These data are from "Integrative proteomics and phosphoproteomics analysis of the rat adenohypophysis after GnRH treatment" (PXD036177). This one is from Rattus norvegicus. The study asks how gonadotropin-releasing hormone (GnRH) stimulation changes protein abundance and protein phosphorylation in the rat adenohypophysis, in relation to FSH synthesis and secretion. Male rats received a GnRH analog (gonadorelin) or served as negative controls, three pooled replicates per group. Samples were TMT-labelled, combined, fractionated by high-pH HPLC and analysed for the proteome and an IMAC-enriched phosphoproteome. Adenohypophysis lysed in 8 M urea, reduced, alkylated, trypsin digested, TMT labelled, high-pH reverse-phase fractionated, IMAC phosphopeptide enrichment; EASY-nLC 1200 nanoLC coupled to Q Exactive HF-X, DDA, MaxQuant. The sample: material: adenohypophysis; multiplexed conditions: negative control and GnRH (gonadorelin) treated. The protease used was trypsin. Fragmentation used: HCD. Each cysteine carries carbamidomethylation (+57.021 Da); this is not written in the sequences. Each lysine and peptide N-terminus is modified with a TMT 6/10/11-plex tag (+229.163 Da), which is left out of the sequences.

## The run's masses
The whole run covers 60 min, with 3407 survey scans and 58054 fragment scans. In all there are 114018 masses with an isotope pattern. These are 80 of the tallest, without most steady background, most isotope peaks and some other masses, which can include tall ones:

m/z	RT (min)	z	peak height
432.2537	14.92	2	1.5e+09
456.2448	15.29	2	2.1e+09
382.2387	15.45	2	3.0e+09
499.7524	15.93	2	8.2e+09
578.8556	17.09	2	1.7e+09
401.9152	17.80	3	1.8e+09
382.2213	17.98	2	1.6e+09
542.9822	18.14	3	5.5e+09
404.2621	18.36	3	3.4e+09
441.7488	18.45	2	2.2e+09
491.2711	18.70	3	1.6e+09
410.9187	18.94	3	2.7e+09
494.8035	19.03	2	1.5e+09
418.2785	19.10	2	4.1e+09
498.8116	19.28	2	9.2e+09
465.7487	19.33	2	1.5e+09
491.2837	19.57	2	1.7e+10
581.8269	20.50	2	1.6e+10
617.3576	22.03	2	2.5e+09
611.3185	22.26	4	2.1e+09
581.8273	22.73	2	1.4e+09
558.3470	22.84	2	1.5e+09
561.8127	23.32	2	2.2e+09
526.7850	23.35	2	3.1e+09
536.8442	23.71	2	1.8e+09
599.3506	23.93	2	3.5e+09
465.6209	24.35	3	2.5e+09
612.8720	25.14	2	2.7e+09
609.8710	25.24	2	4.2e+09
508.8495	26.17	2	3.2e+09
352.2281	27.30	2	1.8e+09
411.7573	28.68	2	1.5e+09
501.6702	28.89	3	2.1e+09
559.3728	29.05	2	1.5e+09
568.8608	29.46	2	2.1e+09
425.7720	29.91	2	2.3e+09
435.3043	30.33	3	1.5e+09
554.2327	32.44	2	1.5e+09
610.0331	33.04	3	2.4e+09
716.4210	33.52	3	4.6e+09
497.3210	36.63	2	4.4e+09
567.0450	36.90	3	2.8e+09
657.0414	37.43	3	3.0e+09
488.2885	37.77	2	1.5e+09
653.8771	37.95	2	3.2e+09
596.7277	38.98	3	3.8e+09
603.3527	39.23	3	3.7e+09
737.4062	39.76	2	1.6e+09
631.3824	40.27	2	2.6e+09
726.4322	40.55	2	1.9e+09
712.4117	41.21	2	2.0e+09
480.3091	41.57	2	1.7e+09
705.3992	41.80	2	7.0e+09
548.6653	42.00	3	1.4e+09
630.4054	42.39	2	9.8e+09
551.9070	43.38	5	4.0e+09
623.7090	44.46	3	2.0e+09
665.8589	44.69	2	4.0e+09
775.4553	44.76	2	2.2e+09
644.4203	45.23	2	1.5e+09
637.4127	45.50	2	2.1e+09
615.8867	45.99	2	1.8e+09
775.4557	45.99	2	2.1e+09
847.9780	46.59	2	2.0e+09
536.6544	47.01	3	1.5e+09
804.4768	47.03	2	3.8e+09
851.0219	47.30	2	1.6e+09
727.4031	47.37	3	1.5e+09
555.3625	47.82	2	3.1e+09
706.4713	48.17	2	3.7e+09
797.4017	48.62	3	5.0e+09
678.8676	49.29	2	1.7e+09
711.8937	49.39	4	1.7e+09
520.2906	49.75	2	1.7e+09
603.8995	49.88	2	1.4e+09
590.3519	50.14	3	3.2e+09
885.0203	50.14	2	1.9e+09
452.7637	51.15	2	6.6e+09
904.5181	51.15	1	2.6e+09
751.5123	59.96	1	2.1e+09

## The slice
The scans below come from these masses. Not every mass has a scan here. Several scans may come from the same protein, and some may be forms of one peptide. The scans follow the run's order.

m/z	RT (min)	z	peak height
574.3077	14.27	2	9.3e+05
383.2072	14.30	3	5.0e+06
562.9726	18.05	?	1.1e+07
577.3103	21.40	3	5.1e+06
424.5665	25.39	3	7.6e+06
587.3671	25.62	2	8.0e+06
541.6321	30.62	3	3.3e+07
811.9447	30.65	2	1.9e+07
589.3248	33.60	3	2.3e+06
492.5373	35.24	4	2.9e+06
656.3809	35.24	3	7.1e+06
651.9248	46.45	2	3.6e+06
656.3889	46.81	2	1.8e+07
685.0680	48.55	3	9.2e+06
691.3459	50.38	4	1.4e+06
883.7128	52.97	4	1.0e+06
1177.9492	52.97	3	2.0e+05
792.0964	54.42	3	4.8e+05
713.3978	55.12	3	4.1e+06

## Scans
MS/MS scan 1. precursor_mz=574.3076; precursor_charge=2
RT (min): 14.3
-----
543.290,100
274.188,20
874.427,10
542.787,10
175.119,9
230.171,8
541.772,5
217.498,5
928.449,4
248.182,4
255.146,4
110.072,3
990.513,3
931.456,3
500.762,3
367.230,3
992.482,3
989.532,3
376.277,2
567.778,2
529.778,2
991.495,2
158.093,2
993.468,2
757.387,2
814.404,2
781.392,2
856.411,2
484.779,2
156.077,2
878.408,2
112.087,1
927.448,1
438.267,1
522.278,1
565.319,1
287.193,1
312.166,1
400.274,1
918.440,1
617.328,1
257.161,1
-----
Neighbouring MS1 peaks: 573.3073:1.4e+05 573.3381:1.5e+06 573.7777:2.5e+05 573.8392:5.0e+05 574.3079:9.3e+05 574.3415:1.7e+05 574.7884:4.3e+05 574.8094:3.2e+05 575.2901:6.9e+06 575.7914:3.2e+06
Proposed peptides: {"HASFSDVR": "98%"}
From: tRNA (uracil-5-)-methyltransferase homolog A (Trmt2a, A6JSH8)
Matched peaks: 175.119 y1; 274.188 y2; 781.392 y7; 367.230 b1; 438.267 b2; 874.427 b6; 158.093 y1-NH3; 257.161 y2-NH3; 856.411 b6-H2O; 110.072 H immonium; 112.087 R-NH3 immonium; 230.171 cleaved tag

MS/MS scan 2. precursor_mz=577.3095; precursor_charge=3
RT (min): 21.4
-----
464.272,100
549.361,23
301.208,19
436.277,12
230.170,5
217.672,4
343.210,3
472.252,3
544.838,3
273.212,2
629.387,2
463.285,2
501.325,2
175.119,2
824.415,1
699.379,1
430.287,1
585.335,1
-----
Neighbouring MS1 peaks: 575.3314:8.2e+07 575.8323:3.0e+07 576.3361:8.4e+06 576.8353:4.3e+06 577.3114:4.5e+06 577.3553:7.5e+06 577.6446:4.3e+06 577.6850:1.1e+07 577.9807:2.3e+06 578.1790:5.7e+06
Proposed peptides: {"LSAQSNSNNIEPAR": "90%"}
From: E3 ubiquitin-protein ligase TRIP12 (Trip12, F1LP64)
Matched peaks: 175.119 y1; 343.210 y3; 472.252 y4; 585.335 y5; 699.379 y6; 430.287 b2; 501.325 b3; 629.387 b4; 230.170 cleaved tag

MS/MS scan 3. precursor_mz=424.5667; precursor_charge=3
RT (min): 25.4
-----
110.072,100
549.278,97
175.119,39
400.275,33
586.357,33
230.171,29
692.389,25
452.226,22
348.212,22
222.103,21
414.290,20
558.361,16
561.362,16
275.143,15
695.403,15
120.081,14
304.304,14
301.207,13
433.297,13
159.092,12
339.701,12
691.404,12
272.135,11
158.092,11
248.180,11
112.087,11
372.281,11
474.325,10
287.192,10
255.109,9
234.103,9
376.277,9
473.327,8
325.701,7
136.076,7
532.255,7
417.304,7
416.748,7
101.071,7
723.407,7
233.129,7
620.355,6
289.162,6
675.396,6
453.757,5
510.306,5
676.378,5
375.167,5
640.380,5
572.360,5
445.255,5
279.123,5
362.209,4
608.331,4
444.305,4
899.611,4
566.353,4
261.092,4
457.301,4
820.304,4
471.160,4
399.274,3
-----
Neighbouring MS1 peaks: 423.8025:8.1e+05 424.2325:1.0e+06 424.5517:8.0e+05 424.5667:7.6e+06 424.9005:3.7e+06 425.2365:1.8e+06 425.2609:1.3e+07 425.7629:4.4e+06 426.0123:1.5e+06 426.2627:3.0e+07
Proposed peptides: {"GLWHPYNR": "99%"}
From: E3 ubiquitin-protein ligase TRIP12 (Trip12, F1LP64)
Matched peaks: 175.119 y1; 289.162 y2; 452.226 y3; 549.278 y4; 275.143 y4++; 287.192 b1; 400.275 b2; 586.357 b3; 723.407 b4; 362.209 b4++; 158.092 y1-NH3; 272.135 y2-NH3; 532.255 y4-NH3; 372.281 a2; 558.361 a3; 375.167 int. PYN; 110.072 H immonium; 112.087 R-NH3 immonium; 136.076 Y immonium; 159.092 W immonium; 230.171 cleaved tag

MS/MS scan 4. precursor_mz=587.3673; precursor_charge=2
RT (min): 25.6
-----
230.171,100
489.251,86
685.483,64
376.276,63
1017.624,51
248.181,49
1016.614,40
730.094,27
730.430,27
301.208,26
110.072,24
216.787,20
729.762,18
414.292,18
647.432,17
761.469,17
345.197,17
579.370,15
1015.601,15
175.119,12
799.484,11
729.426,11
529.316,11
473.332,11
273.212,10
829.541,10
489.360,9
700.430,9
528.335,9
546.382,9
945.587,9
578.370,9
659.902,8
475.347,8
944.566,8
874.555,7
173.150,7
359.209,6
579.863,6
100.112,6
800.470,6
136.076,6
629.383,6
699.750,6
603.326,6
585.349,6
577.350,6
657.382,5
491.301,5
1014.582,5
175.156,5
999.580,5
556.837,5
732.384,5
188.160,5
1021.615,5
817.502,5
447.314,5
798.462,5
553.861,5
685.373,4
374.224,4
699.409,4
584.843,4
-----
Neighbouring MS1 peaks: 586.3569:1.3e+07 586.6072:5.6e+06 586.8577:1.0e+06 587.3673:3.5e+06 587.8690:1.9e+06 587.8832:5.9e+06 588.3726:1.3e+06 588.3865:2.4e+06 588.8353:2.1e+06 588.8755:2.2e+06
Proposed peptides: {"GSDPVLK": "75%"}
From: Selenoprotein F (Selenof, Q923V8), if the peptide is right
Matched peaks: 376.276 y1; 489.360 y2; 685.483 y4; 374.224 b2; 489.251 b3; 685.373 b5; 798.462 b6; 657.382 a5; 230.171 cleaved tag
Looks chimeric with: AINTAVK, charge 2, m/z 587.88; its peaks: 414.292 b2; 475.347 y2; 528.335 b3; 546.382 y3; 629.383 b4; 647.432 y4; 761.469 y5; 799.484 b6; 874.555 y6

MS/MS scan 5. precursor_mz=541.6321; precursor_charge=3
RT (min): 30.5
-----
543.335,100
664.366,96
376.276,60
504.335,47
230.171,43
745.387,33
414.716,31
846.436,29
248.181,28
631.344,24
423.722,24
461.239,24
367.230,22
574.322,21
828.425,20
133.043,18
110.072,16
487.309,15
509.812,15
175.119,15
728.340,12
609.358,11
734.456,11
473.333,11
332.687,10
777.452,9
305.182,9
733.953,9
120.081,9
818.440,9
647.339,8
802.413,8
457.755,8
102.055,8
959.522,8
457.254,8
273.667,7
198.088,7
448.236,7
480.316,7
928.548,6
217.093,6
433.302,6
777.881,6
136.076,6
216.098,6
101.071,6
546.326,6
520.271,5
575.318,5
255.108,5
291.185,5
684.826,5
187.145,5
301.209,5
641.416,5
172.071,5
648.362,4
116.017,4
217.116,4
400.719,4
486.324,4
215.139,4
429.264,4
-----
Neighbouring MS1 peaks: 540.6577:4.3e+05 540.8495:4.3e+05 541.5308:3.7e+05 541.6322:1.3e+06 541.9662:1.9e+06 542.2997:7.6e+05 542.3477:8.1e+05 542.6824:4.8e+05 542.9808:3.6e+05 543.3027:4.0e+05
Proposed peptides: {"ACIGNTLCQK": "99%"}
From: Ubiquitin-like modifier-activating enzyme 6 (Uba6, A6JCR8)
Matched peaks: 376.276 y1; 504.335 y2; 664.366 y3; 332.687 y3++; 777.452 y4; 301.209 b1; 461.239 b2; 574.322 b3; 631.344 b4; 745.387 b5; 846.436 b6; 959.522 b7; 486.324 y2-H2O; 487.309 y2-NH3; 647.339 y3-NH3; 828.425 b6-H2O; 546.326 a3; 818.440 a6; 172.071 int. GN; 187.145 int. TL-CO; 198.088 int. NT-H2O; 215.139 int. TL; 216.098 int. NT; 101.071 Q immonium; 133.043 C(cam) immonium; 230.171 cleaved tag

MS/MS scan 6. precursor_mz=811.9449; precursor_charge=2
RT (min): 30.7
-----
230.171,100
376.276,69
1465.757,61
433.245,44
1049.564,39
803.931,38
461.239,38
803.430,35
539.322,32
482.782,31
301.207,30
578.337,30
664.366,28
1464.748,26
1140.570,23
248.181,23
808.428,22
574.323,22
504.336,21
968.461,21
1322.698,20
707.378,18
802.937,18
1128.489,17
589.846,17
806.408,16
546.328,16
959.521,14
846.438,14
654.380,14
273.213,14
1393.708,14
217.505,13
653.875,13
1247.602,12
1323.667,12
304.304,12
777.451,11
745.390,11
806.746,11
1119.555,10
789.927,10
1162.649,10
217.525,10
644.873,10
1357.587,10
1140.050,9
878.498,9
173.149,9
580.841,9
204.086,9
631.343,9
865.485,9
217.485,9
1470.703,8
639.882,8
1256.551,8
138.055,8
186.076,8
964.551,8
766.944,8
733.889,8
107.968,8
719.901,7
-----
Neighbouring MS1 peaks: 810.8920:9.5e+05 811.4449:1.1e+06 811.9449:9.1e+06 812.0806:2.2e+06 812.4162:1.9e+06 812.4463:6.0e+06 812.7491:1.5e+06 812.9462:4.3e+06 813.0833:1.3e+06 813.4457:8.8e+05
Same neutral mass as scan 5, at another charge and at about the same time. Shared peaks include that scan's b4, b5, b6, b7, y1, y2, y3 and y4.
Proposed peptides: {"ACIGNTLCQK": "99%"}
From: Ubiquitin-like modifier-activating enzyme 6 (Uba6, A6JCR8)
Matched peaks: 376.276 y1; 504.336 y2; 664.366 y3; 777.451 y4; 878.498 y5; 1049.564 y7; 1162.649 y8; 301.207 b1; 461.239 b2; 574.323 b3; 631.343 b4; 745.390 b5; 846.438 b6; 959.521 b7; 1119.555 b8; 1247.602 b9; 273.213 a1; 433.245 a2; 546.328 a3; 802.937 prec-H2O++; 803.430 prec-NH3++; 230.171 cleaved tag; 803.931 prec-NH3++ M+1

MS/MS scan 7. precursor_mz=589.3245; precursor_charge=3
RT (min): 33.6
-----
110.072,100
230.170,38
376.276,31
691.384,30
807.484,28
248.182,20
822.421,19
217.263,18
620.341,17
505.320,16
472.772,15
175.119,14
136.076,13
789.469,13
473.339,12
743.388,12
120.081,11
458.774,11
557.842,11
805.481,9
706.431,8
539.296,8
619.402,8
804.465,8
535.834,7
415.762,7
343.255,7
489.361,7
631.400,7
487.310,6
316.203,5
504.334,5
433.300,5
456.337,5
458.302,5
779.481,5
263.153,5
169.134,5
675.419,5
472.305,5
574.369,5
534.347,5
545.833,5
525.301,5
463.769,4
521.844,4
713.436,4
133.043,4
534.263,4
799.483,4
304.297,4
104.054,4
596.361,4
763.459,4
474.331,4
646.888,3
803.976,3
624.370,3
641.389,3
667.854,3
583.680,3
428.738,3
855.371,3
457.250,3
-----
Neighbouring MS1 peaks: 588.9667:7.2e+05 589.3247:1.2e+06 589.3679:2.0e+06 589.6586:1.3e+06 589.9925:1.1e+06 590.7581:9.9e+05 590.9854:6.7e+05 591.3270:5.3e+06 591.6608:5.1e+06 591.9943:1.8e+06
Proposed peptides: {"LIYSTHMADEK": "99%"}
From: Cytoskeleton-associated protein 5 (Ckap5, A0A8I6ALB1)
Matched peaks: 376.276 y1; 505.320 y2; 620.341 y3; 691.384 y4; 822.421 y5; 343.255 b1; 456.337 b2; 619.402 b3; 706.431 b4; 807.484 b5; 472.772 b6++; 487.310 y2-H2O; 789.469 b5-H2O; 463.769 b6-H2O++; 104.054 M immonium; 110.072 H immonium; 136.076 Y immonium; 230.170 cleaved tag

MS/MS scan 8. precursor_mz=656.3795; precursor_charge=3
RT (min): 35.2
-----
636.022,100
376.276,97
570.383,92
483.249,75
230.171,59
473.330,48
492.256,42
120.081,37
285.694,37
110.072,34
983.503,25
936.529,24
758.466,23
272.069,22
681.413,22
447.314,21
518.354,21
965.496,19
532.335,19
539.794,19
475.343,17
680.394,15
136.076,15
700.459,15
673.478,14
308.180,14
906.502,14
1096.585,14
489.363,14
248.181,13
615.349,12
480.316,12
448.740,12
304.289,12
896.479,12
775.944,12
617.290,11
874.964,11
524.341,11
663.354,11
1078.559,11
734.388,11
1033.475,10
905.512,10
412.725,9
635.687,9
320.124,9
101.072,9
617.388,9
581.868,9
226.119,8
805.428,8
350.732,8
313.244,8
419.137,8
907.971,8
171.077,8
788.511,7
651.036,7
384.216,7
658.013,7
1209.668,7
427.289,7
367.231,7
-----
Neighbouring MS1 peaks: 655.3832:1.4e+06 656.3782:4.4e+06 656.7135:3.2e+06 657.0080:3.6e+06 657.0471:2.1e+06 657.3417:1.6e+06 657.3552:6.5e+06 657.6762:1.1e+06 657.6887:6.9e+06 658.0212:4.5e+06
Proposed peptides: {"HLAESESLLTSPPK": "99%"}
From: E3 ubiquitin-protein ligase TRIP12 (Trip12, F1LP64)
Matched peaks: 376.276 y1; 473.330 y2; 570.383 y3; 285.694 y3++; 758.466 y5; 367.231 b1; 480.316 b2; 680.394 b4; 384.216 b5++; 896.479 b6; 448.740 b6++; 983.503 b7; 492.256 b7++; 1096.585 b8; 1209.668 b9; 965.496 b7-H2O; 483.249 b7-H2O++; 539.794 b8-H2O++; 110.072 H immonium; 230.171 cleaved tag

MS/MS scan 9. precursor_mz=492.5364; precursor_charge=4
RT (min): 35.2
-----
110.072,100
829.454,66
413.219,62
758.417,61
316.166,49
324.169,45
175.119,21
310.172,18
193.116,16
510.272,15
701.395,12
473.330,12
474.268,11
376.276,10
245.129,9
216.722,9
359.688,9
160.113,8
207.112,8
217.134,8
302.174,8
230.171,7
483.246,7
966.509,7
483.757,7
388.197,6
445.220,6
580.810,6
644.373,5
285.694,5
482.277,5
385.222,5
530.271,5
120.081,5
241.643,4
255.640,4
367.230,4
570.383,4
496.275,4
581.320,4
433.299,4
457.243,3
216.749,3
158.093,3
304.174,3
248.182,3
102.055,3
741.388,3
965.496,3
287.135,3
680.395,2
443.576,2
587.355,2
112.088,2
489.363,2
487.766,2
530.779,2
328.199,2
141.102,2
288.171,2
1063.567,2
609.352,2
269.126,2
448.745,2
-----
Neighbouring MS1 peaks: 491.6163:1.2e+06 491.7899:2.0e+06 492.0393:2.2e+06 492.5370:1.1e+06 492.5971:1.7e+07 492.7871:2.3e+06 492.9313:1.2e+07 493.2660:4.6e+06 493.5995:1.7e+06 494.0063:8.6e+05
The same neutral mass as scan 8, in a different charge state and at about the same time. Shared peaks include scan 8's b1, b4, y1, y2, y3 and y3++.
Proposed peptides: {"HLAESESLLTSPPK": "90%"}
From: E3 ubiquitin-protein ligase TRIP12 (Trip12, F1LP64)
Matched peaks: 376.276 y1; 473.330 y2; 570.383 y3; 285.694 y3++; 644.373 y10++; 367.230 b1; 680.395 b4; 965.496 b7-H2O; 483.246 b7-H2O++; 302.174 int. LTS; 102.055 E immonium; 110.072 H immonium; 230.171 cleaved tag

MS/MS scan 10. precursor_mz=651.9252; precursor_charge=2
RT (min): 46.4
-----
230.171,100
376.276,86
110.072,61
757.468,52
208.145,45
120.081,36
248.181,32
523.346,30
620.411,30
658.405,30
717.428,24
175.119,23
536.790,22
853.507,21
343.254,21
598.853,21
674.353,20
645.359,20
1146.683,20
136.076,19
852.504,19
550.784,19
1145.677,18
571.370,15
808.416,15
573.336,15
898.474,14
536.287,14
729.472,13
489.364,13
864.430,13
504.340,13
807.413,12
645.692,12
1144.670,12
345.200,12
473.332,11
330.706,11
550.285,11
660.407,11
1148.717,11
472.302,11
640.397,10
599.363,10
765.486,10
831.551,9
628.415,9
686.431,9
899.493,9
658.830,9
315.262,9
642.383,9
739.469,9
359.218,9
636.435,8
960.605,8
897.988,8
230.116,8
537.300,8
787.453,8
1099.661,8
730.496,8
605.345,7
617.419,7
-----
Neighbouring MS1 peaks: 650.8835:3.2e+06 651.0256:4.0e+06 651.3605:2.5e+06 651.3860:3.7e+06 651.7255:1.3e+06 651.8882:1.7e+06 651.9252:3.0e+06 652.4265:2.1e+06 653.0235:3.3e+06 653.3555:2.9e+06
Proposed peptides: {"LETLIQK": "50%", "LETLLQK": "50%"}
From: Proline-rich protein 5 (Prr5, Q5FVG6)
Matched peaks under the best match: 376.276 y1; 504.340 y2; 617.419 y3; 730.496 y4; 831.551 y5; 960.605 y6; 343.254 b1; 472.302 b2; 573.336 b3; 686.431 b4; 315.262 a1; 230.171 cleaved tag

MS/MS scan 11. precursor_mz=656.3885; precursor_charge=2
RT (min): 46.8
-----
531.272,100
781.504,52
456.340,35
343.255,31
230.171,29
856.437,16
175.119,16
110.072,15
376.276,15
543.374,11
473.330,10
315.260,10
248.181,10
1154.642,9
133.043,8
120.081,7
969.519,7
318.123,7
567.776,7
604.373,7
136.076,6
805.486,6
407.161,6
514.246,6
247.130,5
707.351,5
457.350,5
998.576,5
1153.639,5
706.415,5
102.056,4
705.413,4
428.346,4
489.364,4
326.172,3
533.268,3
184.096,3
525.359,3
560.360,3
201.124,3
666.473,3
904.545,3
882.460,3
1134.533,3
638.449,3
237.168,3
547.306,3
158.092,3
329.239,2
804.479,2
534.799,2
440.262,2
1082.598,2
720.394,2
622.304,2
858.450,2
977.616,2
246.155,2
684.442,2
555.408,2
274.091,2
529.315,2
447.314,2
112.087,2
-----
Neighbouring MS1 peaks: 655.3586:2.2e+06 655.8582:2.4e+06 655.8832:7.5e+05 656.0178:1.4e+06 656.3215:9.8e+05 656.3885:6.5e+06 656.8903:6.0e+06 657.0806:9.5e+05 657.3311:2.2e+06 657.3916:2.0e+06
Proposed peptides: {"LLPLDPVCR": "99%"}
From: Selenoprotein F (Selenof, Q923V8)
Matched peaks: 175.119 y1; 531.272 y4; 856.437 y7; 969.519 y8; 343.255 b1; 456.340 b2; 666.473 b4; 781.504 b5; 977.616 b7; 158.092 y1-NH3; 318.123 y2-NH3; 514.246 y4-NH3; 315.260 a1; 428.346 a2; 326.172 int. PLD; 112.087 R-NH3 immonium; 133.043 C(cam) immonium; 230.171 cleaved tag

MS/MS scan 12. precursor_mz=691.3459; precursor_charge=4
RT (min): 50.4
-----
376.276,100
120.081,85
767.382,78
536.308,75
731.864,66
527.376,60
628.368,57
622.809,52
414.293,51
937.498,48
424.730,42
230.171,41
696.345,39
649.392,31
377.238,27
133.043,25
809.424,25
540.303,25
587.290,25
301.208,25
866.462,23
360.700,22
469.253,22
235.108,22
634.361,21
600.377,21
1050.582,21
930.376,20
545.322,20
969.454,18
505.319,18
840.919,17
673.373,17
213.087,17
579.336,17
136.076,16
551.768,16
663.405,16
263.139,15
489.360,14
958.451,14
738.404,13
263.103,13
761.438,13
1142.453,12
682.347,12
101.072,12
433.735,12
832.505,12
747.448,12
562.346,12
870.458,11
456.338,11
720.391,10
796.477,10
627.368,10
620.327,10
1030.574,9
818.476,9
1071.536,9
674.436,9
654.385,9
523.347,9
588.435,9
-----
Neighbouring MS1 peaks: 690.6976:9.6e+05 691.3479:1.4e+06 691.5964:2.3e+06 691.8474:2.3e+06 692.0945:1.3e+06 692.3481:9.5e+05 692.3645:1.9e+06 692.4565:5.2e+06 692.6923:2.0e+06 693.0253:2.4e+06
Proposed peptides: {"IDYGTGHEAAFAAFLCCLCK": "99%"}
From: Serine/threonine-protein phosphatase 2A activator (Ptpa, F7FF51)
Matched peaks: 376.276 y1; 536.308 y2; 649.392 y3; 809.424 y4; 969.454 y5; 551.768 b8++; 587.290 b9++; 622.809 b10++; 696.345 b11++; 731.864 b12++; 767.382 b13++; 840.919 b14++; 120.081 F immonium; 133.043 C(cam) immonium; 136.076 Y immonium; 230.171 cleaved tag

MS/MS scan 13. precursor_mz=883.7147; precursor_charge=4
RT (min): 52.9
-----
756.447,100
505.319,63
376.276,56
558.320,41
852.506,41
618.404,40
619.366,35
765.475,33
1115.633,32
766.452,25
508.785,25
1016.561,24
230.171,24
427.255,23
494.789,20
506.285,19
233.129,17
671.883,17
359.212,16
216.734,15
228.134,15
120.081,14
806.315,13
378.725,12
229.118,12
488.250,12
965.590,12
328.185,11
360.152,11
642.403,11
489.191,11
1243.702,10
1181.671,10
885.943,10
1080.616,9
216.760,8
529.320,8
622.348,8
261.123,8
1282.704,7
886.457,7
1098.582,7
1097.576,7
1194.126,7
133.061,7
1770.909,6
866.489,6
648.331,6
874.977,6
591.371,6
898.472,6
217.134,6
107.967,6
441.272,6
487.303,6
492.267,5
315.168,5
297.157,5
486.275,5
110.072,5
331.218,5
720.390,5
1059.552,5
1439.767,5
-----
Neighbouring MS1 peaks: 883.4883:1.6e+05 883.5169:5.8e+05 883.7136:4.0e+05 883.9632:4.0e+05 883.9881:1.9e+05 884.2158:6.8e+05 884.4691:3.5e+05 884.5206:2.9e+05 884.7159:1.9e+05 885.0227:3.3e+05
Proposed peptides: {"VAELNPYVQVSSSSAPFDETTDLSFLEK": "99%"}
From: Ubiquitin-like modifier-activating enzyme 6 (Uba6, A6JCR8)
Matched peaks: 376.276 y1; 505.319 y2; 618.404 y3; 765.475 y4; 852.506 y5; 965.590 y6; 1080.616 y7; 1181.671 y8; 1282.704 y9; 1770.909 y13; 529.320 b3; 642.403 b4; 756.447 b5; 1016.561 b7; 1115.633 b8; 1243.702 b9; 487.303 y2-H2O; 228.134 int. LN; 229.118 int. DL; 233.129 int. PY-CO; 261.123 int. PY; 297.157 int. QVS-H2O; 315.168 int. QVS; 488.250 int. LNPY; 120.081 F immonium; 230.171 cleaved tag

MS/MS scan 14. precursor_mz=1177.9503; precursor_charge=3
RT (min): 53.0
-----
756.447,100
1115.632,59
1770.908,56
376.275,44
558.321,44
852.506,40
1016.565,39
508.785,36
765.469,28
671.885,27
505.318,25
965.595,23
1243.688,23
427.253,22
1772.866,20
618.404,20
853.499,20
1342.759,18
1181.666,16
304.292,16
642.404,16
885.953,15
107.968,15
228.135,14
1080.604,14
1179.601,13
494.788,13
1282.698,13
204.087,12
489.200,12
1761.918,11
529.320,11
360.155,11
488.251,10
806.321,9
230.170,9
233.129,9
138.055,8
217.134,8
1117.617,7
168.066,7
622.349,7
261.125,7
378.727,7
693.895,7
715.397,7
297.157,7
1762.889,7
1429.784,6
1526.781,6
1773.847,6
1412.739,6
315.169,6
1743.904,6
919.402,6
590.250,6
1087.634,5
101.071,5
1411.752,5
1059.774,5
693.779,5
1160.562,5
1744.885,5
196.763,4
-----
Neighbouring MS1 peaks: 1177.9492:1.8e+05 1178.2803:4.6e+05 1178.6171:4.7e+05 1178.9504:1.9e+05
Same neutral mass as scan 13, at another charge and at about the same time. Recurring here: that scan's y3, y4, y5, y6, y7, y8, y9 and y13.
Proposed peptides: {"VAELNPYVQVSSSSAPFDETTDLSFLEK": "99%"}
From: Ubiquitin-like modifier-activating enzyme 6 (Uba6, A6JCR8)
Matched peaks: 376.275 y1; 505.318 y2; 618.404 y3; 765.469 y4; 852.506 y5; 965.595 y6; 1080.604 y7; 1181.666 y8; 1282.698 y9; 1411.752 y10; 1526.781 y11; 1770.908 y13; 885.953 y13++; 529.320 b3; 642.404 b4; 756.447 b5; 853.499 b6; 1016.565 b7; 1115.632 b8; 1243.688 b9; 1342.759 b10; 1429.784 b11; 1761.918 b15; 1743.904 b15-H2O; 1744.885 b15-NH3; 1087.634 a8; 228.135 int. LN; 233.129 int. PY-CO; 261.125 int. PY; 297.157 int. QVS-H2O; 315.169 int. QVS; 360.155 int. PFD; 488.251 int. LNPY; 489.200 int. PFDE; 590.250 int. PFDET; 101.071 Q immonium; 230.170 cleaved tag

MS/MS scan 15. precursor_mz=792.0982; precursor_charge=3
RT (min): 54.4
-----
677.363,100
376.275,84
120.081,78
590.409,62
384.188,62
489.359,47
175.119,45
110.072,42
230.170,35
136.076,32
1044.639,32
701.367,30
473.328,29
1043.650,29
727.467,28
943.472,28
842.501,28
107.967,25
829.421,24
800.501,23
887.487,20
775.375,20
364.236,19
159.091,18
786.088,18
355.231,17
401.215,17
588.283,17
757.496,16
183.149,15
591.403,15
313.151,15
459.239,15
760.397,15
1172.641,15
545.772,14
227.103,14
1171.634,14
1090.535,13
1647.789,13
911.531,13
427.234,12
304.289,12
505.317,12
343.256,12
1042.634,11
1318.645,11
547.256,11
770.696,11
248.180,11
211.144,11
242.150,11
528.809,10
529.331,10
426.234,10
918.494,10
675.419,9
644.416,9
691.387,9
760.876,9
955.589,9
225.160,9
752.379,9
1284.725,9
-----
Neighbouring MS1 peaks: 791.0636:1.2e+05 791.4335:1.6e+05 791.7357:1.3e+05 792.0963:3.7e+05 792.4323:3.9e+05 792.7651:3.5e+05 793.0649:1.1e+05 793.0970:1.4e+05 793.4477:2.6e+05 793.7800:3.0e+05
Proposed peptides: {"NDEIQNFIDTLN[Deamidated]HTLK": "99%"}
From: Fibronectin type III and SPRY domain containing 1-like (Fsd1l, A0A0G2JZ60)
Matched peaks: 376.275 y1; 489.359 y2; 590.409 y3; 727.467 y4; 364.236 y4++; 842.501 y5; 955.589 y6; 528.809 y7++; 1171.634 y8; 1284.725 y9; 459.239 b2; 588.283 b3; 701.367 b4; 829.421 b5; 943.472 b6; 1090.535 b7; 1318.645 b9; 1647.789 b12; 355.231 y4-H2O++; 786.088 prec-H2O+++; 242.150 int. IQ; 110.072 H immonium; 120.081 F immonium; 230.170 cleaved tag; 1172.641 y8 M+1

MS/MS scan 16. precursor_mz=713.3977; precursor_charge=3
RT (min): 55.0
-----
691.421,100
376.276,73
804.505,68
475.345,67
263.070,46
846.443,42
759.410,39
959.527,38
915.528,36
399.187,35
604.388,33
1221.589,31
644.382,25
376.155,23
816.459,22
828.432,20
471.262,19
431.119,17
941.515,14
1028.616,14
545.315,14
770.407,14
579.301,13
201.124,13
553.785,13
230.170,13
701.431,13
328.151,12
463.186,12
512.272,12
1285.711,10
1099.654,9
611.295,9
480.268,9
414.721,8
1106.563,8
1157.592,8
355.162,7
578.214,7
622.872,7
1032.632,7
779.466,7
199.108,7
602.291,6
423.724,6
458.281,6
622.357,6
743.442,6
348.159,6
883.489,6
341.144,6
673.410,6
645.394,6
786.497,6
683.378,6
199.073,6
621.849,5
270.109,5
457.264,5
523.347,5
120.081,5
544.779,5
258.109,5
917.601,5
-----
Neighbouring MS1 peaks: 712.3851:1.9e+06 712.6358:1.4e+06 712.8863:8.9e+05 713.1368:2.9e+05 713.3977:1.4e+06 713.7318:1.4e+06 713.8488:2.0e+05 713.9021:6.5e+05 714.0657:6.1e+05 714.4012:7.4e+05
Proposed peptides: {"DLSVDSLM[Oxidation]DILSEVK": "99%"}
From: Ubiquitin-like modifier-activating enzyme 6 (Uba6, A6JCR8)
Matched peaks: 376.276 y1; 475.345 y2; 604.388 y3; 691.421 y4; 804.505 y5; 458.281 b2; 545.315 b3; 644.382 b4; 759.410 b5; 846.443 b6; 959.527 b7; 1106.563 b8; 1221.589 b9; 673.410 y4-H2O; 786.497 y5-H2O; 828.432 b6-H2O; 941.515 b7-H2O; 1157.592 b9-CH4SO; 201.124 int. LS; 263.070 int. M[Oxidation]D; 348.159 int. SLM[Oxidation]; 376.155 int. LM[Oxidation]D; 463.186 int. DSLM[Oxidation]; 230.170 cleaved tag

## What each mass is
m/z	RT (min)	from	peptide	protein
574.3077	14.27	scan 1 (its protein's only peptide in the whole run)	HASFSDVR	Trmt2a (rests on one peptide)
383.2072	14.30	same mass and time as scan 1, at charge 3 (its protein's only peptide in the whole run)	HASFSDVR	Trmt2a (rests on one peptide)
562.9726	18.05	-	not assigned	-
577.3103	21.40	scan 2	LSAQSNSNNIEPAR	Trip12
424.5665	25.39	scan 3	GLWHPYNR	Trip12
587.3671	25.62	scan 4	GSDPVLK (uncertain)	Selenof, if the peptide is right
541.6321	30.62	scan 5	ACIGNTLCQK	Uba6
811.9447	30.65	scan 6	ACIGNTLCQK	Uba6
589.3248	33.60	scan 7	LIYSTHMADEK	Ckap5
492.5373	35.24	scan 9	HLAESESLLTSPPK	Trip12
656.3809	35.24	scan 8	HLAESESLLTSPPK	Trip12
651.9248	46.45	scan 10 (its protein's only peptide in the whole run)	LETLIQK (I or L uncertain)	Prr5 (rests on one peptide)
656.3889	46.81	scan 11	LLPLDPVCR	Selenof
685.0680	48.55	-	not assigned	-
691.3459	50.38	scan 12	IDYGTGHEAAFAAFLCCLCK	Ptpa
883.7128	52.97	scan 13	VAELNPYVQVSSSSAPFDETTDLSFLEK	Uba6
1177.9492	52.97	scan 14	VAELNPYVQVSSSSAPFDETTDLSFLEK	Uba6
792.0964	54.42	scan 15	NDEIQNFIDTLN[Deamidated]HTLK	Fsd1l
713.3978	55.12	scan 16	DLSVDSLM[Oxidation]DILSEVK	Uba6

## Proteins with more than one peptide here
- Scans 2, 3, 8 and 9: 3 peptides of E3 ubiquitin-protein ligase TRIP12 (Trip12, F1LP64). These scans cover residues 776-783, 965-978 and 1086-1099 of its 2025 residues.
- Scans 5, 6, 13, 14 and 16: 3 peptides of Ubiquitin-like modifier-activating enzyme 6 (Uba6, A6JCR8). These scans cover residues 126-153, 448-457 and 777-791 of its 1053 residues.